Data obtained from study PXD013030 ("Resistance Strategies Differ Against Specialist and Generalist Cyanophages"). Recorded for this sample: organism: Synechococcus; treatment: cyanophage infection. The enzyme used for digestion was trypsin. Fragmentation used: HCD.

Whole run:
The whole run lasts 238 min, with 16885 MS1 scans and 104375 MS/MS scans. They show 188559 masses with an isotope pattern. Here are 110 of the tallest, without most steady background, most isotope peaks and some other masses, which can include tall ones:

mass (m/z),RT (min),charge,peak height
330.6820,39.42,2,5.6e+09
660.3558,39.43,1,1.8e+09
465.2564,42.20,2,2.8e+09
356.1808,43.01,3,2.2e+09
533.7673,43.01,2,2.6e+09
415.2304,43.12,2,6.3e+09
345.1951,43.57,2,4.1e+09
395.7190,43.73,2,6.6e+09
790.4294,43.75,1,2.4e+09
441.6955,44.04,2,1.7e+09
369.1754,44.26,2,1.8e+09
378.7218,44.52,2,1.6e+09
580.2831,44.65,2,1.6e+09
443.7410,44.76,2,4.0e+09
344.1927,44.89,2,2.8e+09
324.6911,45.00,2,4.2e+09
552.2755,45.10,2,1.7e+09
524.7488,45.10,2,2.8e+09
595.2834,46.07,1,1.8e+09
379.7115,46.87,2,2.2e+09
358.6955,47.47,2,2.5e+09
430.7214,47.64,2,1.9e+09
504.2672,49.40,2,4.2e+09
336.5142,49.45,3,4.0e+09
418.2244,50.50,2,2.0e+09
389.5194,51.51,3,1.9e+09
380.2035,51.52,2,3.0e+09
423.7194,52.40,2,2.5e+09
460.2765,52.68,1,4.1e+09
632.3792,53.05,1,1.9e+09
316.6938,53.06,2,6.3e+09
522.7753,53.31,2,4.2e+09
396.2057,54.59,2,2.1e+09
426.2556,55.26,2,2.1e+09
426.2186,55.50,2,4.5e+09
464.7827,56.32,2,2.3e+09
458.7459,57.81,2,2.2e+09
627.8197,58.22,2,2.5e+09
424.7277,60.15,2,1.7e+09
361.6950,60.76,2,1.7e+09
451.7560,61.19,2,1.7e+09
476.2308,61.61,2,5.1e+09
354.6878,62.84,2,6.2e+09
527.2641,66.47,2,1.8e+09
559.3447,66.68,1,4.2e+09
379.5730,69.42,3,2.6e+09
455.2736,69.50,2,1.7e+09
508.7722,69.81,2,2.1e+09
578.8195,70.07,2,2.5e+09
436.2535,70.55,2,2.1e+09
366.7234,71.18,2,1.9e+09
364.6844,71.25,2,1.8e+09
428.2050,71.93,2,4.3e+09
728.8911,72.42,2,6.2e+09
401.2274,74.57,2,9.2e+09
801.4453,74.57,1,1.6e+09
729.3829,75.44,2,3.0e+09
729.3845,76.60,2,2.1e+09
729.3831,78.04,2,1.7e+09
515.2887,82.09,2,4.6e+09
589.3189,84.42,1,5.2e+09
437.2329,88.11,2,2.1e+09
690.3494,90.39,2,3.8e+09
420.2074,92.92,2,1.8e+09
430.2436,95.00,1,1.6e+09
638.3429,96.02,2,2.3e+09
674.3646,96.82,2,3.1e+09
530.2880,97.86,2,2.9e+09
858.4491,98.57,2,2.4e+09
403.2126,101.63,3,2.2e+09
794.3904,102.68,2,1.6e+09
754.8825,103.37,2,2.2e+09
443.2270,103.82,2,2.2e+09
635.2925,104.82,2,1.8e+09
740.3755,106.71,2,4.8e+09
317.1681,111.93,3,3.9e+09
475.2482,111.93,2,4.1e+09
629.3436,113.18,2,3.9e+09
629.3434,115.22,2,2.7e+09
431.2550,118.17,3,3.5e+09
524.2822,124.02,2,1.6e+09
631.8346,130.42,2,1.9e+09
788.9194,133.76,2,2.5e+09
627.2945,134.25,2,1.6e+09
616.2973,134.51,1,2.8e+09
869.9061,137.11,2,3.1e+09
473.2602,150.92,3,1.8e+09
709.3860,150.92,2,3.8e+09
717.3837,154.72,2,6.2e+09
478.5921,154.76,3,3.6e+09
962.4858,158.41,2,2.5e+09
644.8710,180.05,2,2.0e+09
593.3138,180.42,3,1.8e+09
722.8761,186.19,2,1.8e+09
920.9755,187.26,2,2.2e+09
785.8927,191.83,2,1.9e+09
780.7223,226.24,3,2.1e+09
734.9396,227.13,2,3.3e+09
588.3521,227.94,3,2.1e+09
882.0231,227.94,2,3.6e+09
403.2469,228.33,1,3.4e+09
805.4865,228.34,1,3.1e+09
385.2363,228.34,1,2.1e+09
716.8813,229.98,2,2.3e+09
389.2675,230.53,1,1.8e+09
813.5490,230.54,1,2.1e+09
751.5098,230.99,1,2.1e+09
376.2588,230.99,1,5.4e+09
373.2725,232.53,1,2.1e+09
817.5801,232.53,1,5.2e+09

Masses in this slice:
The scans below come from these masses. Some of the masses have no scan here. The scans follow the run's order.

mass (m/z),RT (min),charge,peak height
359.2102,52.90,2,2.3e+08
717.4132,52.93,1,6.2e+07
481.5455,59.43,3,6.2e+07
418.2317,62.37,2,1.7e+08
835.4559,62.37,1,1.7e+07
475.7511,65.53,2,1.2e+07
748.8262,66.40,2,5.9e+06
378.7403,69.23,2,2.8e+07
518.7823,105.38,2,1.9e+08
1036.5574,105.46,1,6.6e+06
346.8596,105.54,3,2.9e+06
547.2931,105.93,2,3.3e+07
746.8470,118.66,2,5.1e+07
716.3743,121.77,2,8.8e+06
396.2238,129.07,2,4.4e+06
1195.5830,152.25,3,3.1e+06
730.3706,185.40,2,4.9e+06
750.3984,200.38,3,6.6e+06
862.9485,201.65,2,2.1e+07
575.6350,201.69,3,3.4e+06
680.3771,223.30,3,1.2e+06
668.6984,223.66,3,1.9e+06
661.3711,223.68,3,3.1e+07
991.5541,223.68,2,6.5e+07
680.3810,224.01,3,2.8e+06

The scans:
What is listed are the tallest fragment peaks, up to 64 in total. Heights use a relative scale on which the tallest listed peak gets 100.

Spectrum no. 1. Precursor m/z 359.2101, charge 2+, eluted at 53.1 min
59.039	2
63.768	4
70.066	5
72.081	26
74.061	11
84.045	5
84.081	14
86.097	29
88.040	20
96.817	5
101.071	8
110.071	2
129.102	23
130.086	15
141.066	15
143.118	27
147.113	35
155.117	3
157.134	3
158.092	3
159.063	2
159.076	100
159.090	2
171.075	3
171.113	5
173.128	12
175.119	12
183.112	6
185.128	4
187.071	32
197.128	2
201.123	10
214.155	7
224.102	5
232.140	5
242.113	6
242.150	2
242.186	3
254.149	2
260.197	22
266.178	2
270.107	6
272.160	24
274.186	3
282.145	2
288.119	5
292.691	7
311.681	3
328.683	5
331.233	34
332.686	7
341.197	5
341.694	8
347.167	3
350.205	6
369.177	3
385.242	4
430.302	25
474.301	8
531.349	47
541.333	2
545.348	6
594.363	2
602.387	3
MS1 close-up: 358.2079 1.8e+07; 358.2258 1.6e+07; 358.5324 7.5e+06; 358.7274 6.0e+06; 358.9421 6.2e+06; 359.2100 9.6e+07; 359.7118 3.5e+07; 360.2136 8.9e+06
Explained peaks:
y1 +K	147.113
y2 +L	260.197
y3 +A	331.233
y4 +V	430.302
y5 +T	531.349
y5^2+	266.178
y6 +A	602.387
b2 +DA	187.071
b3 +T	288.119
y1-H2O	129.102
y1-NH3	130.086
y2-H2O	242.186
y6-H2O^2+	292.691
b3-H2O	270.107
b4-H2O	369.177
a1	88.040
a2	159.076
precursor-H2O^2+	350.205
internal-VA-CO	143.118
internal-AL-CO	157.134
internal-VA	171.113
internal-TV-CO	173.128
internal-TV-H2O	183.112
internal-AL	185.128
internal-TV	201.123
internal-ATV-H2O	254.149
internal-ATV	272.160
internal-TVAL	385.242
imm(V)	72.081
imm(T)	74.061
imm(K-NH3)	84.081
imm(L/I)	86.097
Peptide call: DATVALK, 99%

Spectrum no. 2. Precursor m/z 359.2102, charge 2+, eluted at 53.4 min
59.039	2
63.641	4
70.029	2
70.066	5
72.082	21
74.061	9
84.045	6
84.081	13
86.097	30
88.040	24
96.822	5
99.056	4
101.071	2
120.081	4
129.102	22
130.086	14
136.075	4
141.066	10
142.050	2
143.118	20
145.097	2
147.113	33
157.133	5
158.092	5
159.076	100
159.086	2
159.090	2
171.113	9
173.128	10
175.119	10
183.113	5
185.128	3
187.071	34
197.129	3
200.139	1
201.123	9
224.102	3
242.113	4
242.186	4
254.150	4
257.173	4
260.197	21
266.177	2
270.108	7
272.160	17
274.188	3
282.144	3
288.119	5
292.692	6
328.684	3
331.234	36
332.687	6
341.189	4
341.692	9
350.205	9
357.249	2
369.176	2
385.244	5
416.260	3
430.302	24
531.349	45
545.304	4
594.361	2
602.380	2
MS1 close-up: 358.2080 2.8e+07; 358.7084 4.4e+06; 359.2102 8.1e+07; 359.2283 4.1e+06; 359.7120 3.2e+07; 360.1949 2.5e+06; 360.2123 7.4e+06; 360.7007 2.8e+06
Same precursor as scan 1 and at about the same time. Shared peaks include that scan's b2, b3, y1, y2, y3, y4, y5 and y5^2+.
Explained peaks:
y1 +K	147.113
y2 +L	260.197
y3 +A	331.234
y4 +V	430.302
y5 +T	531.349
y5^2+	266.177
b2 +DA	187.071
b3 +T	288.119
y1-H2O	129.102
y1-NH3	130.086
y2-H2O	242.186
y5-H2O^2+	257.173
y6-H2O^2+	292.692
b3-H2O	270.108
b4-H2O	369.176
a1	88.040
a2	159.076
precursor-H2O^2+	350.205
internal-VA-CO	143.118
internal-AL-CO	157.133
internal-VA	171.113
internal-TV-CO	173.128
internal-TV-H2O	183.113
internal-AL	185.128
internal-TV	201.123
internal-ATV-H2O	254.150
internal-ATV	272.160
internal-TVAL	385.244
imm(V)	72.082
imm(T)	74.061
imm(K-NH3)	84.081
imm(L/I)	86.097
Peptide call: DATVALK, 99%

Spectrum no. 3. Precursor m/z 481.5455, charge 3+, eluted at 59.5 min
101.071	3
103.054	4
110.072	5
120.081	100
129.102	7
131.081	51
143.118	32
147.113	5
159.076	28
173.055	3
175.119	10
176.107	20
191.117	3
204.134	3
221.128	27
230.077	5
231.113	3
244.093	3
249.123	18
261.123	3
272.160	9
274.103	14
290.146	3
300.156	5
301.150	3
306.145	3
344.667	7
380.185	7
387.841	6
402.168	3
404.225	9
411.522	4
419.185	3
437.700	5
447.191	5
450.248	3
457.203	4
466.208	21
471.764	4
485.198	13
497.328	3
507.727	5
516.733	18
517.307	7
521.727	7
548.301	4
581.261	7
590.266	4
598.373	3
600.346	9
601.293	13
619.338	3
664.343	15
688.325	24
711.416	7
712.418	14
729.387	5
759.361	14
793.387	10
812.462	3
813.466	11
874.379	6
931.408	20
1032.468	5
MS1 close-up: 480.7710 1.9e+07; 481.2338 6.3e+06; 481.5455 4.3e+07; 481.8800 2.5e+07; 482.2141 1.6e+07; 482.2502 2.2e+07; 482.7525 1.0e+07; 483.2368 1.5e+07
Explained peaks: no assignments
Peptide call: unassigned

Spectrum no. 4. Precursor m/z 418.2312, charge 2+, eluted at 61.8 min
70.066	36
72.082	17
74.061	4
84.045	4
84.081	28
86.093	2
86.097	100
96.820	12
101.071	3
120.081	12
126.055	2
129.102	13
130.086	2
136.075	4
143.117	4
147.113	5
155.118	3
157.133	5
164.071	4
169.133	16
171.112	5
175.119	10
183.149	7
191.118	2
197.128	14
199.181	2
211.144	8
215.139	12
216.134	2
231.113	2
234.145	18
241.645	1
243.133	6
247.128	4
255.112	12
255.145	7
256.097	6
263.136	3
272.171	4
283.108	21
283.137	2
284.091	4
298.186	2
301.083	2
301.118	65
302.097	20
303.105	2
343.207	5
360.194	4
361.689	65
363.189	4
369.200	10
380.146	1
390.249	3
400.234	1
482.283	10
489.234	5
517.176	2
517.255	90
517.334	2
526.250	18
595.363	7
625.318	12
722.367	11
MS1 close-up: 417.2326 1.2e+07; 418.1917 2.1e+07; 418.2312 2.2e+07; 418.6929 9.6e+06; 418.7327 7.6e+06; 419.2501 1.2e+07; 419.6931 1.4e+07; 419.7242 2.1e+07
Explained peaks:
y1 +K	147.113
y2 +S	234.145
y3 +E	363.189
y4 +Y	526.250
y5 +V	625.318
y6 +P	722.367
y6^2+	361.689
b2 +LP	211.144
y1-H2O	129.102
y1-NH3	130.086
y2-H2O	216.134
y4-NH3^2+	255.112
a2	183.149
internal-PV-CO	169.133
internal-PV	197.128
internal-PVY	360.194
internal-YES	380.146
internal-PVYE	489.234
imm(P)	70.066
imm(V)	72.082
imm(E-H2O)	84.045
imm(K-NH3)	84.081
imm(L/I)	86.097
imm(Y)	136.075
Peptide call: LPVYESK, 99%

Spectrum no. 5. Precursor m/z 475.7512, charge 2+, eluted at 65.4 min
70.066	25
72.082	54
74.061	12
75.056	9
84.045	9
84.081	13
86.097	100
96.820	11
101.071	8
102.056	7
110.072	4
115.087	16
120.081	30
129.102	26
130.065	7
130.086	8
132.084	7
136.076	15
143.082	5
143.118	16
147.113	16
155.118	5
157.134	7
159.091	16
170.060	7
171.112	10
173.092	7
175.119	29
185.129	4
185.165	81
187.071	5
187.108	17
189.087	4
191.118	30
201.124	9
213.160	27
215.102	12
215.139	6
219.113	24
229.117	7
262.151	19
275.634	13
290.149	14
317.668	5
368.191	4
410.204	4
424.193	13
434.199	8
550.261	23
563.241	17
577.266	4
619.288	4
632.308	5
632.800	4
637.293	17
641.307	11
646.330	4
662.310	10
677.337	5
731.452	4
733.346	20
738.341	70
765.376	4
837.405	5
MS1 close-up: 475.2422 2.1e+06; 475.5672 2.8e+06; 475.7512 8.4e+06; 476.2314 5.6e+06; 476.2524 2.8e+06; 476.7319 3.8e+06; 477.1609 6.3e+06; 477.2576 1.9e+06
Explained peaks:
y1 +R	175.119
y2 +D	290.149
y4 +PY	550.261
y4^2+	275.634
y5 +S	637.293
y6 +T	738.341
y7 +V	837.405
b2 +LV	213.160
y5-H2O	619.288
y7-H2O^2+	410.204
a2	185.165
internal-TS	189.087
internal-VT	201.124
imm(P)	70.066
imm(V)	72.082
imm(T)	74.061
imm(L/I)	86.097
imm(Y)	136.076
Peptide call: LVTSPYDR, 99%

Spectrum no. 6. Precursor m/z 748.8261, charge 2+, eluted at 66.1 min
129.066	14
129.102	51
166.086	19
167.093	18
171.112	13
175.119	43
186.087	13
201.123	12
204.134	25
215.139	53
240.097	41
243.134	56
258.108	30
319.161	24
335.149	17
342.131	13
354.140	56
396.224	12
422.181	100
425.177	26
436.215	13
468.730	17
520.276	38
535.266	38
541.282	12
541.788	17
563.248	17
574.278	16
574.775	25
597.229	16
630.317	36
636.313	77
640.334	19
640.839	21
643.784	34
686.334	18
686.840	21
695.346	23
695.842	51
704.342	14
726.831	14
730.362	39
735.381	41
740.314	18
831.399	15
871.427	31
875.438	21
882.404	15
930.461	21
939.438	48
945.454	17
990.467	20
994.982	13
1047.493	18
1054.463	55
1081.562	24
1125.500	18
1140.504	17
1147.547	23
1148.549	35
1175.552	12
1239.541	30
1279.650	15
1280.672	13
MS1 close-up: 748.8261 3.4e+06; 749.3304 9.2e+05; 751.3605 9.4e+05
Explained peaks:
y1 +R	175.119
y2 +C(cam)	335.149
y3 +S	422.181
y4 +I	535.266
y5 +T	636.313
y6 +V	735.381
y8 +GM(ox)	939.438
y9 +D	1054.463
y10 +A	1125.500
y11 +N	1239.541
b2 +EQ	258.108
y8-CH4SO	875.438
y9-CH4SO	990.467
y11-CH4SO	1175.552
b2-H2O	240.097
b3-H2O	354.140
b4-H2O	425.177
b6-H2O	597.229
precursor-NH3^2+	740.314
Peptide call: EQNADGM(ox)VTISC(cam)R, 99%

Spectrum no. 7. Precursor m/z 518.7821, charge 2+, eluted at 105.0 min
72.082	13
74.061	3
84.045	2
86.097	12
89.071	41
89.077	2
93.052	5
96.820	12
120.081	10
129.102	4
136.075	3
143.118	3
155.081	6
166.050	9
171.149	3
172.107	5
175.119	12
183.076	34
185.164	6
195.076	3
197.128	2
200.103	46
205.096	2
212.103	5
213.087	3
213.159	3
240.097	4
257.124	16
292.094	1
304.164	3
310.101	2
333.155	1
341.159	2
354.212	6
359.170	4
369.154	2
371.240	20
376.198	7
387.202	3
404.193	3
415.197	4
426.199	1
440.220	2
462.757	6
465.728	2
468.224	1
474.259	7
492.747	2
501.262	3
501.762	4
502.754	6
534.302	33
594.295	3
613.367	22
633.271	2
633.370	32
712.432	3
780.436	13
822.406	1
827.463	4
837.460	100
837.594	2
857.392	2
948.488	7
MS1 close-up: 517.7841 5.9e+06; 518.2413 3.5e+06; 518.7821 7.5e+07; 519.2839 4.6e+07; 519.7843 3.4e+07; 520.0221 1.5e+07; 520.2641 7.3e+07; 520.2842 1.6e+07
Explained peaks:
y1 +R	175.119
y3 +PV	371.240
y4 +Y	534.302
y5 +V	633.370
y6 +F	780.436
y7 +G	837.460
b2 +AQ	200.103
b3 +G	257.124
b4 +F	404.193
y3-NH3	354.212
y8-NH3	948.488
b2-NH3	183.076
b3-NH3	240.097
a2	172.107
a4	376.198
internal-PV	197.128
internal-GF	205.096
internal-GFV	304.164
internal-QGF	333.155
imm(V)	72.082
imm(Q-NH3)	84.045
imm(F)	120.081
imm(Y)	136.075
Peptide call: AQGFVYPVR, 99%

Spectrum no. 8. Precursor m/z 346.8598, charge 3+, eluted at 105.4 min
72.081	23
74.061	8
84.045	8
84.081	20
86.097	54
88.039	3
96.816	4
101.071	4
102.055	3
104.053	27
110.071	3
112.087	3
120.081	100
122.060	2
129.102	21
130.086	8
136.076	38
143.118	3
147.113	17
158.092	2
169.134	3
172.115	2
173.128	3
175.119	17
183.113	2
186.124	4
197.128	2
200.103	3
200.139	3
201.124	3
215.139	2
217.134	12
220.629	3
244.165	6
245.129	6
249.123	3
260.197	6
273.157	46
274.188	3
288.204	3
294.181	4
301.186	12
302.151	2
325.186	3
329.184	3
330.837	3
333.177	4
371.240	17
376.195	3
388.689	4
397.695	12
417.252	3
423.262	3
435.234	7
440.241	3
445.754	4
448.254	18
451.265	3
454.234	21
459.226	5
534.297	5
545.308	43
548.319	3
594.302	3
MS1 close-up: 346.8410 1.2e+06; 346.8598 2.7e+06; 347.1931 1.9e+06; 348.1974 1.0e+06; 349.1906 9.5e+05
Explained peaks:
y1 +R	175.119
y2 +V	274.188
y3 +P	371.240
y3^2+	186.124
b2 +AQ	200.103
y1-NH3	158.092
imm(V)	72.081
imm(Q-NH3)	84.045
imm(Q)	101.071
imm(R-NH3)	112.087
imm(F)	120.081
imm(Y)	136.076
Peptide call: AQGFVYPVR at M+2, 30%

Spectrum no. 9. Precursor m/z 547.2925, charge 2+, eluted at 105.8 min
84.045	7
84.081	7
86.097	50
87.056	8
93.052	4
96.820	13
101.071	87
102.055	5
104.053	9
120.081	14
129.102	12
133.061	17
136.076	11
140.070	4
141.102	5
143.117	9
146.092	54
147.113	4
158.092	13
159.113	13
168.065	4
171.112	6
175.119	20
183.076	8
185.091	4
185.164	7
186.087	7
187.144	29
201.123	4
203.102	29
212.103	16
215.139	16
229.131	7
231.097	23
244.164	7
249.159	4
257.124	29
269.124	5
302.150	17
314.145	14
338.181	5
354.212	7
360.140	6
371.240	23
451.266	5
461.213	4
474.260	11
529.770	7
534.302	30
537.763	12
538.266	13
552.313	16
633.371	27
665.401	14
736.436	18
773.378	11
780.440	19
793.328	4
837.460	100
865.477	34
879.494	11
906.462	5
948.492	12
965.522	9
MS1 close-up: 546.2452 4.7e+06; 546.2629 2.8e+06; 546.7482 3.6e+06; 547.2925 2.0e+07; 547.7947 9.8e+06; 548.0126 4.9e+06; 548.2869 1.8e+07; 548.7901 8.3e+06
Relative to scan 7, this peptide measures about 57.02 Da heavier. The peaks in common include scan 7's y1, y3, y4, y5, y6 and y7. Moved by the same mass: scan 7's b2 to 257.124, b3 to 314.145, b4 to 461.213.
Explained peaks:
y1 +R	175.119
y3 +PV	371.240
y4 +Y	534.302
y5 +V	633.371
y6 +F	780.440
y7 +G	837.460
y8 +Q	965.522
b2 +(cam)-AQ	257.124
b3 +G	314.145
b4 +F	461.213
y1-NH3	158.092
y3-NH3	354.212
y8-NH3	948.492
a1	101.071
a2	229.131
internal-QG	186.087
imm(Q-NH3)	84.045
imm(F)	120.081
imm(Y)	136.076
Peptide call: (cam)-AQGFVYPVR, 90%

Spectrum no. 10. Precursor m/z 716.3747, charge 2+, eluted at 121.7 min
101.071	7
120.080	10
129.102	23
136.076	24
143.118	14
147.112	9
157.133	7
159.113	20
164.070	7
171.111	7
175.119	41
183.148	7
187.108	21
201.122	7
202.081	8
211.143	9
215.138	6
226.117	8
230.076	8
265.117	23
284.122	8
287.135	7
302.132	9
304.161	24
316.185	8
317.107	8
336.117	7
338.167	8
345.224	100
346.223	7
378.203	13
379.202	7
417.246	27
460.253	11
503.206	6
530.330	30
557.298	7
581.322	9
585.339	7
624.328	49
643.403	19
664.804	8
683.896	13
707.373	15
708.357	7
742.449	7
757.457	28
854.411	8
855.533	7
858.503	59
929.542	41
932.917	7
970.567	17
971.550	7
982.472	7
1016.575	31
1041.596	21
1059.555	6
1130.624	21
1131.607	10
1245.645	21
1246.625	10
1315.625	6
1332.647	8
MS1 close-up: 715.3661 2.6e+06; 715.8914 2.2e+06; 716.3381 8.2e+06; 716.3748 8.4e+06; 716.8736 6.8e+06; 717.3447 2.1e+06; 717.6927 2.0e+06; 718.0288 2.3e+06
Explained peaks:
y1 +R	175.119
y2 +E	304.161
y3 +I	417.246
y4 +L	530.330
y6 +NL	757.457
y7 +T	858.503
y8 +A	929.542
y9 +S	1016.575
y10 +N	1130.624
y11 +D	1245.645
b2 +VS	187.108
b3 +D	302.132
b5 +NS	503.206
y2-NH3	287.135
y10-NH3^2+	557.298
b3-H2O	284.122
a2	159.113
precursor-H2O^2+	707.373
internal-NS	202.081
internal-DN	230.076
internal-SDN	317.107
Peptide call: VSDNSATNLLIER, 99%

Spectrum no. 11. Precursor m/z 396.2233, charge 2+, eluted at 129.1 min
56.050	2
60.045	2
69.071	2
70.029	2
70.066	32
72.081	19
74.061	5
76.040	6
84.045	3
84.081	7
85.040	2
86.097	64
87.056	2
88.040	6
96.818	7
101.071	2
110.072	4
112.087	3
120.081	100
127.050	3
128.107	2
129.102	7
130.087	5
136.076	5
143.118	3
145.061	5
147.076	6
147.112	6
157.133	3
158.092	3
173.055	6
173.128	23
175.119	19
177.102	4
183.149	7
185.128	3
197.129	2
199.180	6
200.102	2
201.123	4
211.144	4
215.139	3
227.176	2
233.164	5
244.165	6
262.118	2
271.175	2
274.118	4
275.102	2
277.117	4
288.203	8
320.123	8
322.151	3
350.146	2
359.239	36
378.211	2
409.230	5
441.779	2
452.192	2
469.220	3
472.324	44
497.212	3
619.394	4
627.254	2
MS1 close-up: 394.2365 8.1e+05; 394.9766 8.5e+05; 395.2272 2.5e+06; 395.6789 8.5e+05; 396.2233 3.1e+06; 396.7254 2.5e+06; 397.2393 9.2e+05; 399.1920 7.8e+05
Explained peaks:
y1 +R	175.119
y2 +L	288.203
y3 +A	359.239
y4 +L	472.324
y5 +F	619.394
b2 +DG	173.055
b3 +F	320.123
y1-NH3	158.092
y2-NH3	271.175
a1	88.040
a2	145.061
internal-LA-CO	157.133
internal-LA	185.128
imm(L/I)	86.097
imm(R-NH3)	112.087
imm(F)	120.081
Peptide call: DGFLALR, 95%

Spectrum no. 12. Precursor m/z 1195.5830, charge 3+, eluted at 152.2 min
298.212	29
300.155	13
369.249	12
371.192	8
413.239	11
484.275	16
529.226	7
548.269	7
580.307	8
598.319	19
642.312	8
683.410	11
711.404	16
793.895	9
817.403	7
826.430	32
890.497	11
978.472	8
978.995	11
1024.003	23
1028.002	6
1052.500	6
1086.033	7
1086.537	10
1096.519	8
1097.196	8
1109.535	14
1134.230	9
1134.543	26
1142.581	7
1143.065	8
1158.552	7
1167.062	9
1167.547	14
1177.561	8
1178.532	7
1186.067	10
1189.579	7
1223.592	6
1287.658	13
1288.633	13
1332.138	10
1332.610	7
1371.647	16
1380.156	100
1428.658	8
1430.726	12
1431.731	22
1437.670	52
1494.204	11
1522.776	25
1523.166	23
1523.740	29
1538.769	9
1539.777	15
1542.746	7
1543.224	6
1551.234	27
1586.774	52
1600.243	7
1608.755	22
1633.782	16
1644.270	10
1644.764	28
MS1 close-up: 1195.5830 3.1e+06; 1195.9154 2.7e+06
Explained peaks:
y8	890.497
y12	1287.658
y16	1633.782
y16^2+	817.403
y19^2+ +NAH	978.472
y20^2+ +V	1028.002
y21^2+ +Y	1109.535
y22^2+ +D	1167.062
y23^2+ +I	1223.592
y26^2+ +PSE	1380.156
y27^2+ +D	1437.670
y28^2+ +I	1494.204
y30^2+ +GG	1551.234
y31^2+ +D	1608.755
y32^2+ +A	1644.270
y32^3+	1096.519
b3 +LAL	298.212
b4 +A	369.249
b5 +D	484.275
b7 +GG	598.319
b8 +I	711.404
b9 +D	826.430
y22-NH3^2+	1158.552
y26-NH3^2+	1371.647
y27-H2O^2+	1428.658
y31-NH3^2+	1600.243
b7-H2O	580.307
a8	683.410
precursor-H2O^3+	1189.579
internal-LAD	300.155
internal-ALAD	371.192
y32^2+ 13C	1644.764
Peptide call: LALADGGIDPSEIDYVNAHGTSTPANDKNETSAIK, 90%

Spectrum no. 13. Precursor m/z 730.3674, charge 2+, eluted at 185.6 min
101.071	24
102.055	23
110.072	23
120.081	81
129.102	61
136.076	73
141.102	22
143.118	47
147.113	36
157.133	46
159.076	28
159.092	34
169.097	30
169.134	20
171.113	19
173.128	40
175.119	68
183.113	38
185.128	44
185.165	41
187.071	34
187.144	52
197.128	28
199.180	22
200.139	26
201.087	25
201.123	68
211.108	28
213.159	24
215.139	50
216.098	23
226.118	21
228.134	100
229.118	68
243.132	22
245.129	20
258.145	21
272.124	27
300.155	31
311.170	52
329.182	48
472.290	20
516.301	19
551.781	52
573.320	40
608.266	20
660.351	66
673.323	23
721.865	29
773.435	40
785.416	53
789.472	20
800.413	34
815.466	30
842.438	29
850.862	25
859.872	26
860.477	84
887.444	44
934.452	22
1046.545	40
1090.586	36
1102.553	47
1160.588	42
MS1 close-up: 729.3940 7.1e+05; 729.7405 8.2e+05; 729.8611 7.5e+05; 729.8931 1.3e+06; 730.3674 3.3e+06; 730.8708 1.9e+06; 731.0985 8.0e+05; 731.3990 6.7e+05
Explained peaks:
y1 +R	175.119
y4 +PML	516.301
y5 +G	573.320
y6 +S	660.351
y7 +L	773.435
y9 +WS	1046.545
y10 +N	1160.588
b2 +DA	187.071
b3 +I	300.155
a2	159.076
precursor-NH3^2+	721.865
internal-LSG	258.145
imm(W)	159.092
Peptide call: DAINWSLSGPMLR, 99%

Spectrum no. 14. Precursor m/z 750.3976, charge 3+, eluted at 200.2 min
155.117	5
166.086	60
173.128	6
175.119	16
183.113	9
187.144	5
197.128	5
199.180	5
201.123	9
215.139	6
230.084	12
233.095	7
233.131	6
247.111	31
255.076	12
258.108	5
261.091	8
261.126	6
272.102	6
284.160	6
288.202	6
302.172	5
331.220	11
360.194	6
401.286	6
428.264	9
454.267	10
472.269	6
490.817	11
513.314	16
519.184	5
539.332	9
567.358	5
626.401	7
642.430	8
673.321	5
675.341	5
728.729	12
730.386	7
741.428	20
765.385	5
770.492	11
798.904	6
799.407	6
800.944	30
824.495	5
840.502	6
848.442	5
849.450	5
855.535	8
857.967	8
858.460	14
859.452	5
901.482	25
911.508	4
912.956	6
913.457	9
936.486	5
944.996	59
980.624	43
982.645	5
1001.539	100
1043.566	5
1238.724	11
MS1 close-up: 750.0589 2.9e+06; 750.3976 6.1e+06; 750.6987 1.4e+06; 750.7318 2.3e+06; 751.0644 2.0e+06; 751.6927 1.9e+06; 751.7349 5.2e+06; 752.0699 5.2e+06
Explained peaks:
y1 +R	175.119
y2 +R	331.220
y13^2+	800.944
y14^2+ +N	857.967
y15^2+ +S	901.482
y16^2+ +S	944.996
y17^2+ +L	1001.539
b2 +VM(ox)	247.111
b3 +L	360.194
y14-NH3^2+	849.450
y16-NH3^2+	936.486
b2-CH4SO	183.113
precursor-CH4SO^3+	728.729
Peptide call: VM(ox)LSSNPELLQLYQAVDRR at M+1, 90%

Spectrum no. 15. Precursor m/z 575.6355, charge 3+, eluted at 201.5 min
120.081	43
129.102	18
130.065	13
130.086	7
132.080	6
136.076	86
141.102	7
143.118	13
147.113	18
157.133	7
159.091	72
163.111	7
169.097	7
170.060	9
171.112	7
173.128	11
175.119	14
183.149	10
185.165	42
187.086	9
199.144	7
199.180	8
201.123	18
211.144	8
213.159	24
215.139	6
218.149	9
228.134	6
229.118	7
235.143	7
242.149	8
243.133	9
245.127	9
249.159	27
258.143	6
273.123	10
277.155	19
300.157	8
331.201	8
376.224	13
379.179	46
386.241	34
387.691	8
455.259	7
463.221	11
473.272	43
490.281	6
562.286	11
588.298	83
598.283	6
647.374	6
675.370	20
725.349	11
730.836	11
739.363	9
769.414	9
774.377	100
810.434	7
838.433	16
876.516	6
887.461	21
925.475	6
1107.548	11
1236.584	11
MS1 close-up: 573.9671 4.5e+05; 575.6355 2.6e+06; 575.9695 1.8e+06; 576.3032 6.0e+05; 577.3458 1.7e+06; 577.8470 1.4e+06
Explained peaks:
y1 +K	147.113
y2 +A	218.149
y4 +PA	386.241
y5 +S	473.272
y6 +D	588.298
y7 +W	774.377
y7^2+	387.691
y8 +L	887.461
y10 +GY	1107.548
y11 +E	1236.584
b2 +VL	213.159
b3 +Y	376.224
b6 +LEG	675.370
b7 +Y	838.433
y1-H2O	129.102
y1-NH3	130.086
y2-NH3	201.123
y5-H2O	455.259
y5-H2O^2+	228.134
y7-NH3^2+	379.179
a2	185.165
a6	647.374
a7	810.434
internal-PA-CO	141.102
internal-PA	169.097
internal-LE-CO	215.139
internal-LE	243.133
internal-LY-CO	249.159
internal-LY	277.155
internal-LEG	300.157
internal-YLEG	463.221
imm(Y)	136.076
imm(W)	159.091
Peptide call: VLYLEGYLWDSPAAK, 99%

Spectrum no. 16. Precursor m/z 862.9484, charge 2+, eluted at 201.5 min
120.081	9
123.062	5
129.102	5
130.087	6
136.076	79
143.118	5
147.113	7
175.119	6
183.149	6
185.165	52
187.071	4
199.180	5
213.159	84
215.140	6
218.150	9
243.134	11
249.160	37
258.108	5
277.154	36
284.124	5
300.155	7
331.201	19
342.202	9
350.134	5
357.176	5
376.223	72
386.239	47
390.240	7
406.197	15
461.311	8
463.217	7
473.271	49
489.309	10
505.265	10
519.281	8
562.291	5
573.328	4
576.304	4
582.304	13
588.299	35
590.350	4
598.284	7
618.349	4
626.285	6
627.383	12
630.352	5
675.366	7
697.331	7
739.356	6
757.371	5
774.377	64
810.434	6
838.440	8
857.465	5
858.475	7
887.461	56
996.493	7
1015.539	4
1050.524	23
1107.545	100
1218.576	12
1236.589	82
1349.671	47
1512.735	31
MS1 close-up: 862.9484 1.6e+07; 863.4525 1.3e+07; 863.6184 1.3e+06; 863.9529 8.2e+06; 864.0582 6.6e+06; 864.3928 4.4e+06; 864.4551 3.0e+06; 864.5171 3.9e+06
Same neutral mass as scan 15, at another charge and at about the same time. The peaks in common include scan 15's y2, y4, y5, y6, y7, y8, y10 and y11.
Explained peaks:
y1 +K	147.113
y2 +A	218.150
y4 +PA	386.239
y5 +S	473.271
y6 +D	588.299
y7 +W	774.377
y8 +L	887.461
y9 +Y	1050.524
y10 +G	1107.545
y11 +E	1236.589
y12 +L	1349.671
y13 +Y	1512.735
b2 +VL	213.159
b3 +Y	376.223
b4 +L	489.309
b5 +E	618.349
b6 +G	675.366
b7 +Y	838.440
y1-H2O	129.102
y1-NH3	130.087
y11-H2O	1218.576
a2	185.165
a4	461.311
a5	590.350
a7	810.434
internal-EG	187.071
internal-LE-CO	215.140
internal-LE	243.134
internal-LY-CO	249.160
internal-LY	277.154
internal-LEG	300.155
internal-EGY	350.134
internal-LYL	390.240
internal-YLE	406.197
internal-YLEG	463.217
internal-LYLE	519.281
imm(Y)	136.076
Peptide call: VLYLEGYLWDSPAAK, 99%

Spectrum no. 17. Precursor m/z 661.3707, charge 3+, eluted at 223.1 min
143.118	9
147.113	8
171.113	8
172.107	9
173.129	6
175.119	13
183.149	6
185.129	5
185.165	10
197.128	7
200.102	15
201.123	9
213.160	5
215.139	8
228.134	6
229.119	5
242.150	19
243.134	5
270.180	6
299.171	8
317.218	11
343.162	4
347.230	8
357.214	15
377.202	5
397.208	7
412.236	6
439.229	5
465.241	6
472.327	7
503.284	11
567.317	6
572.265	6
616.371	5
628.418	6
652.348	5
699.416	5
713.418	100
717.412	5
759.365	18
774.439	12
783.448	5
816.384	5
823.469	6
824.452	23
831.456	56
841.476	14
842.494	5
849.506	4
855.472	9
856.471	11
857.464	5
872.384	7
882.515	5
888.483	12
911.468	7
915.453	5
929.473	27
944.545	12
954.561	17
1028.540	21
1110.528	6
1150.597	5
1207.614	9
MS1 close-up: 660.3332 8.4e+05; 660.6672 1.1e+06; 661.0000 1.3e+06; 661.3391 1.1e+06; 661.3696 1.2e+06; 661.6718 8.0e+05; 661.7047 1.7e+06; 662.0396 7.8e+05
Explained peaks:
y1 +K	147.113
y3 +GL	317.218
y5 +AD	503.284
y6 +L	616.371
y7 +P	713.418
y7^2+	357.214
y8 +Q	841.476
y9 +L	954.561
b2 +IG	171.113
b4 +PE	397.208
b8	759.365
b10 +LG	929.473
b11 +V	1028.540
y8-H2O	823.469
y8-NH3	824.452
y8-H2O^2+	412.236
b10-H2O	911.468
a2	143.118
internal-AL	185.129
internal-VL-CO	185.165
internal-AGA	200.102
internal-VL	213.160
internal-LQ	242.150
internal-LGV	270.180
internal-GALG	299.171
internal-PLADGL	567.317
Peptide call: IGPEYAGALGVLQPLADGLK, 99%

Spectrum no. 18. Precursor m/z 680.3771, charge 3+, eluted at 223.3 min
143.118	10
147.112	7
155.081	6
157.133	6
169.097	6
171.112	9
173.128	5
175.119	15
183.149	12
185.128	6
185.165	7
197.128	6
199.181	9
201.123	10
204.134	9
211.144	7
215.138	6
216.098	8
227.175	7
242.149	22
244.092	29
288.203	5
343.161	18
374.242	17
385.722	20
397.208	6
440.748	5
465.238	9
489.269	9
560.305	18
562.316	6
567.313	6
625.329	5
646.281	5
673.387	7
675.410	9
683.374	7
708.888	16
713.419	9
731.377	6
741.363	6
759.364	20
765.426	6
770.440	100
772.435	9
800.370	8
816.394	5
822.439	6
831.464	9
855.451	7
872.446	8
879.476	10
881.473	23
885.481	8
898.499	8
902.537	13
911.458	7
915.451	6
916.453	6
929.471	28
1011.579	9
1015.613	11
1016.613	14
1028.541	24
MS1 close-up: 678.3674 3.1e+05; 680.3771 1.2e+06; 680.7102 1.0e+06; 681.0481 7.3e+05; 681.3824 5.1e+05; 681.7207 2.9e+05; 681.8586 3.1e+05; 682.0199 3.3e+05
Relative to scan 17, this peptide measures about 57.02 Da heavier. Shared peaks include that scan's b2, b4, b8, b10 and b11. Shifted by that mass: scan 17's y1 to 204.134, y3 to 374.242, y5 to 560.305, y6 to 673.387, y7 to 770.440.
Explained peaks:
y1 +K(cam)	204.134
y3 +GL	374.242
y4 +D	489.269
y5 +A	560.305
y6 +L	673.387
y7 +P	770.440
y7^2+	385.722
y8 +Q	898.499
y9 +L	1011.579
b2 +IG	171.112
b4 +PE	397.208
b8	759.364
b9 +L	872.446
b10 +G	929.471
b11 +V	1028.541
y8-NH3	881.473
y8-H2O^2+	440.748
b8-H2O	741.363
b10-H2O	911.458
a2	143.118
internal-GP	155.081
internal-AL-CO	157.133
internal-PL-CO	183.149
internal-AL	185.128
internal-PL	211.144
internal-LQ	242.149
internal-ADG	244.092
internal-PLADGL	567.313
Peptide call: IGPEYAGALGVLQPLADGLK(cam), 60% or IGPEYAGALGVLQPLAD(cam)GLK, 5%

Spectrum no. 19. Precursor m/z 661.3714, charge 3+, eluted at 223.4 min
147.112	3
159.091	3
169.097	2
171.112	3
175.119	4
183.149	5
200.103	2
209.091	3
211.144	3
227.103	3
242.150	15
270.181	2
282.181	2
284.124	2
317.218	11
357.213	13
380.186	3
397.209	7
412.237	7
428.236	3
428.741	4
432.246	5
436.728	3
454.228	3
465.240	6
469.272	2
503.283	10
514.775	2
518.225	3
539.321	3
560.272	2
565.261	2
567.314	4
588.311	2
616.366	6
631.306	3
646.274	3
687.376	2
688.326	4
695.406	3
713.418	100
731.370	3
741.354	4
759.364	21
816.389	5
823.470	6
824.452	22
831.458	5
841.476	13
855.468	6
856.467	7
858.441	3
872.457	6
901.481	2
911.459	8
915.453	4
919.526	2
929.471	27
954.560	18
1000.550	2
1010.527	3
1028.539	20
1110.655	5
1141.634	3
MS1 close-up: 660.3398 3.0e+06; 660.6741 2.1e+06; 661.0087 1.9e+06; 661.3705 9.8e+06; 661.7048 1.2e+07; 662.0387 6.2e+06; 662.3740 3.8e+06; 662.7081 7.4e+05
The same precursor as scan 17 and at about the same time. Shared peaks include scan 17's y1, y3, y5, y6, y7, y7^2+, y8 and y9.
Explained peaks:
y1 +K	147.112
y3 +GL	317.218
y4 +D	432.246
y5 +A	503.283
y6 +L	616.366
y7 +P	713.418
y7^2+	357.213
y8 +Q	841.476
y9 +L	954.560
y11 +GV	1110.655
b2 +IG	171.112
b4 +PE	397.209
b5 +Y	560.272
b6 +A	631.306
b7 +G	688.326
b8 +A	759.364
b9 +L	872.457
b10 +G	929.471
b11 +V	1028.539
b12 +L	1141.634
y7-H2O	695.406
y8-H2O	823.470
y8-NH3	824.452
y8-H2O^2+	412.237
y9-NH3^2+	469.272
b8-H2O	741.354
b10-H2O	911.459
b11-H2O	1010.527
a8	731.370
a10	901.481
a11	1000.550
internal-PL-CO	183.149
internal-AGA	200.103
internal-PE-H2O	209.091
internal-PL	211.144
internal-PE	227.103
internal-LQ	242.150
internal-LGV	270.181
internal-PLA	282.181
internal-GPE	284.124
internal-PLADG	454.228
internal-PEYAG	518.225
internal-PLADGL	567.314
Peptide call: IGPEYAGALGVLQPLADGLK, 99%

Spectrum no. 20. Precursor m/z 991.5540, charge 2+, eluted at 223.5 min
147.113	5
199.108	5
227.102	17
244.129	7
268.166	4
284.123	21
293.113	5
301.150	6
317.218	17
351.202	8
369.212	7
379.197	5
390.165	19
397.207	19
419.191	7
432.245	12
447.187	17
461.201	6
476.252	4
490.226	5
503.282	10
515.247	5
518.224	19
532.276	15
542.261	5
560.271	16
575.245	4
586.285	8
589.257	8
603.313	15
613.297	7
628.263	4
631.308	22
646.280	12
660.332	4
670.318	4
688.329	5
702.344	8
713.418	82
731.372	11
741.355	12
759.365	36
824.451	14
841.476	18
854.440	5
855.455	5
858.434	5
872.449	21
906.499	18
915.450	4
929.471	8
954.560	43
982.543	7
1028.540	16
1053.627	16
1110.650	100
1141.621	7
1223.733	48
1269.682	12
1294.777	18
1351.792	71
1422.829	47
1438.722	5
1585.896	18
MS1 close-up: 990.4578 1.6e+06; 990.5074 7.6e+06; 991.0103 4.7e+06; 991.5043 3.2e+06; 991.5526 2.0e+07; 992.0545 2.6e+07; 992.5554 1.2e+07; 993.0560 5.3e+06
Same neutral mass as scan 19, at another charge and at about the same time. Shared peaks include scan 19's y1, y3, y4, y5, y7, y8, y9 and y11.
Explained peaks:
y1 +K	147.113
y3 +GL	317.218
y4 +D	432.245
y5 +A	503.282
y7 +PL	713.418
y8 +Q	841.476
y9 +L	954.560
y10 +V	1053.627
y11 +G	1110.650
y12 +L	1223.733
y13 +A	1294.777
y14 +G	1351.792
y15 +A	1422.829
y16 +Y	1585.896
y18^2+ +PE	906.499
b3 +IGP	268.166
b4 +E	397.207
b5 +Y	560.271
b6 +A	631.308
b7 +G	688.329
b8 +A	759.365
b9 +L	872.449
b10 +G	929.471
b11 +V	1028.540
b12 +L	1141.621
b13 +Q	1269.682
y8-NH3	824.451
b4-H2O	379.197
b5-H2O	542.261
b6-H2O	613.297
b7-H2O	670.318
b8-H2O	741.355
b9-H2O	854.440
a4	369.212
a5	532.276
a6	603.313
a7	660.332
a8	731.372
precursor-H2O^2+	982.543
internal-PE-CO	199.108
internal-PE	227.102
internal-GPE	284.123
internal-EY	293.113
internal-PEY	390.165
internal-GPEY	447.187
internal-PEYA	461.201
internal-PEYAG	518.224
internal-PEYAGA	589.257
Peptide call: IGPEYAGALGVLQPLADGLK, 99%

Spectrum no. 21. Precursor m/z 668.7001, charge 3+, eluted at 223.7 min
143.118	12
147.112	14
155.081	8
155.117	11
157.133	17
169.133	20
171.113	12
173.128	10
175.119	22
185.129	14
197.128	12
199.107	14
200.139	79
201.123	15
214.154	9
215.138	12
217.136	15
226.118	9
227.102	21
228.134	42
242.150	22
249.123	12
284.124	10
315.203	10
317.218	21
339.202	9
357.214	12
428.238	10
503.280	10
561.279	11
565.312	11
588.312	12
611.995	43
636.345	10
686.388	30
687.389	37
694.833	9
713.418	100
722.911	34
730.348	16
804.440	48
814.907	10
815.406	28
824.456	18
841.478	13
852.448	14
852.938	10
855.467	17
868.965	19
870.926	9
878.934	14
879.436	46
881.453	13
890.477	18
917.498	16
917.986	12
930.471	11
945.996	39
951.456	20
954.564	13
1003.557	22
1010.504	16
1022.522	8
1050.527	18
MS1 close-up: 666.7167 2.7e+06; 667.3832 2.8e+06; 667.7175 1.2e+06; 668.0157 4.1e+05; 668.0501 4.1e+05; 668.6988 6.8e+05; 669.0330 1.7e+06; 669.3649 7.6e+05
Explained peaks: no assignments
Peptide call: unidentified

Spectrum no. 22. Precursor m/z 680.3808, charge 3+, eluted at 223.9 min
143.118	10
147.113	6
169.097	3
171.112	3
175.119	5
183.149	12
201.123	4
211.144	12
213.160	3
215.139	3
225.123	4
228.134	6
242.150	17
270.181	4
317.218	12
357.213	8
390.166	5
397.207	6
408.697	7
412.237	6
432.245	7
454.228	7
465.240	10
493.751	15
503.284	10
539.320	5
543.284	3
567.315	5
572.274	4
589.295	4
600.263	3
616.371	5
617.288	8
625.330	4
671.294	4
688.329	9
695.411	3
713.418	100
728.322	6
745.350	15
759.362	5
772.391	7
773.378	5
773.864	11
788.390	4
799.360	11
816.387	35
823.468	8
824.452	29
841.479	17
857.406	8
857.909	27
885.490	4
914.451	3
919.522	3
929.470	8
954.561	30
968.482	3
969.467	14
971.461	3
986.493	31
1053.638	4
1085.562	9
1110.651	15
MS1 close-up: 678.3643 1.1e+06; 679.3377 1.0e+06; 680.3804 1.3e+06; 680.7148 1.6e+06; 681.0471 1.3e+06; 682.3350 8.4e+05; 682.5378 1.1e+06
Against scan 20, the neutral mass is about 57.03 Da heavier. Recurring here: scan 20's y3, y4, y5, y7, y8, y9, y10 and y11. Shifted by that mass: that scan's b4 to 454.228, b5 to 617.288, b6 to 688.329, b7 to 745.350, b8 to 816.387.
Explained peaks:
y1 +K	147.113
y3 +GL	317.218
y4 +D	432.245
y5 +A	503.284
y6 +L	616.371
y7 +P	713.418
y7^2+	357.213
y8 +Q	841.479
y9 +L	954.561
y10 +V	1053.638
y11 +G	1110.651
b1 +(cam)-I	171.112
b2 +G	228.134
b4 +PE	454.228
b5 +Y	617.288
b6 +A	688.329
b7 +G	745.350
b8 +A	816.387
b9 +L	929.470
b10 +G	986.493
b11 +V	1085.562
y7-H2O	695.411
y8-H2O	823.468
y8-NH3	824.452
y8-H2O^2+	412.237
b10-H2O	968.482
a1	143.118
a5	589.295
a8	788.390
internal-PL-CO	183.149
internal-PL	211.144
internal-VL	213.160
internal-LQ	242.150
internal-LGV	270.181
internal-PEY	390.166
internal-PLAD	397.207
internal-PLADGL	567.315
Peptide call: (cam)-IGPEYAGALGVLQPLADGLK, 65% or IGPE(cam)YAGALGVLQPLADGLK, 10%

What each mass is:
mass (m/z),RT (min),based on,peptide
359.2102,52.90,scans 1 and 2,DATVALK
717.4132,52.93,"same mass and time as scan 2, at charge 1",DATVALK
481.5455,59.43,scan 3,unknown
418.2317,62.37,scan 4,LPVYESK
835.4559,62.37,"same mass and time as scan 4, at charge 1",LPVYESK
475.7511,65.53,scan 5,LVTSPYDR
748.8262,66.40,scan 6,EQNADGM(ox)VTISC(cam)R
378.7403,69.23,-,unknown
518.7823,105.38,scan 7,AQGFVYPVR
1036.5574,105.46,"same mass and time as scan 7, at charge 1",AQGFVYPVR
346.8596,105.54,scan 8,AQGFVYPVR at M+2 (only a guess)
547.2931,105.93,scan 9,(cam)-AQGFVYPVR
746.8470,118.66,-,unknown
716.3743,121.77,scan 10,VSDNSATNLLIER
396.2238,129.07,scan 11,DGFLALR
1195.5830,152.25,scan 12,LALADGGIDPSEIDYVNAHGTSTPANDKNETSAIK
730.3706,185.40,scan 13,DAINWSLSGPMLR
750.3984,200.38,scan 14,VM(ox)LSSNPELLQLYQAVDRR at M+1
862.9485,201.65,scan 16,VLYLEGYLWDSPAAK
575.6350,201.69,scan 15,VLYLEGYLWDSPAAK
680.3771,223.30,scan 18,IGPEYAGALGVLQPLADGLK(cam) (uncertain)
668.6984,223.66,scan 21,unknown
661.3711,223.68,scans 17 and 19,IGPEYAGALGVLQPLADGLK
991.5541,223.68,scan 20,IGPEYAGALGVLQPLADGLK
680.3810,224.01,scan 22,(cam)-IGPEYAGALGVLQPLADGLK (uncertain)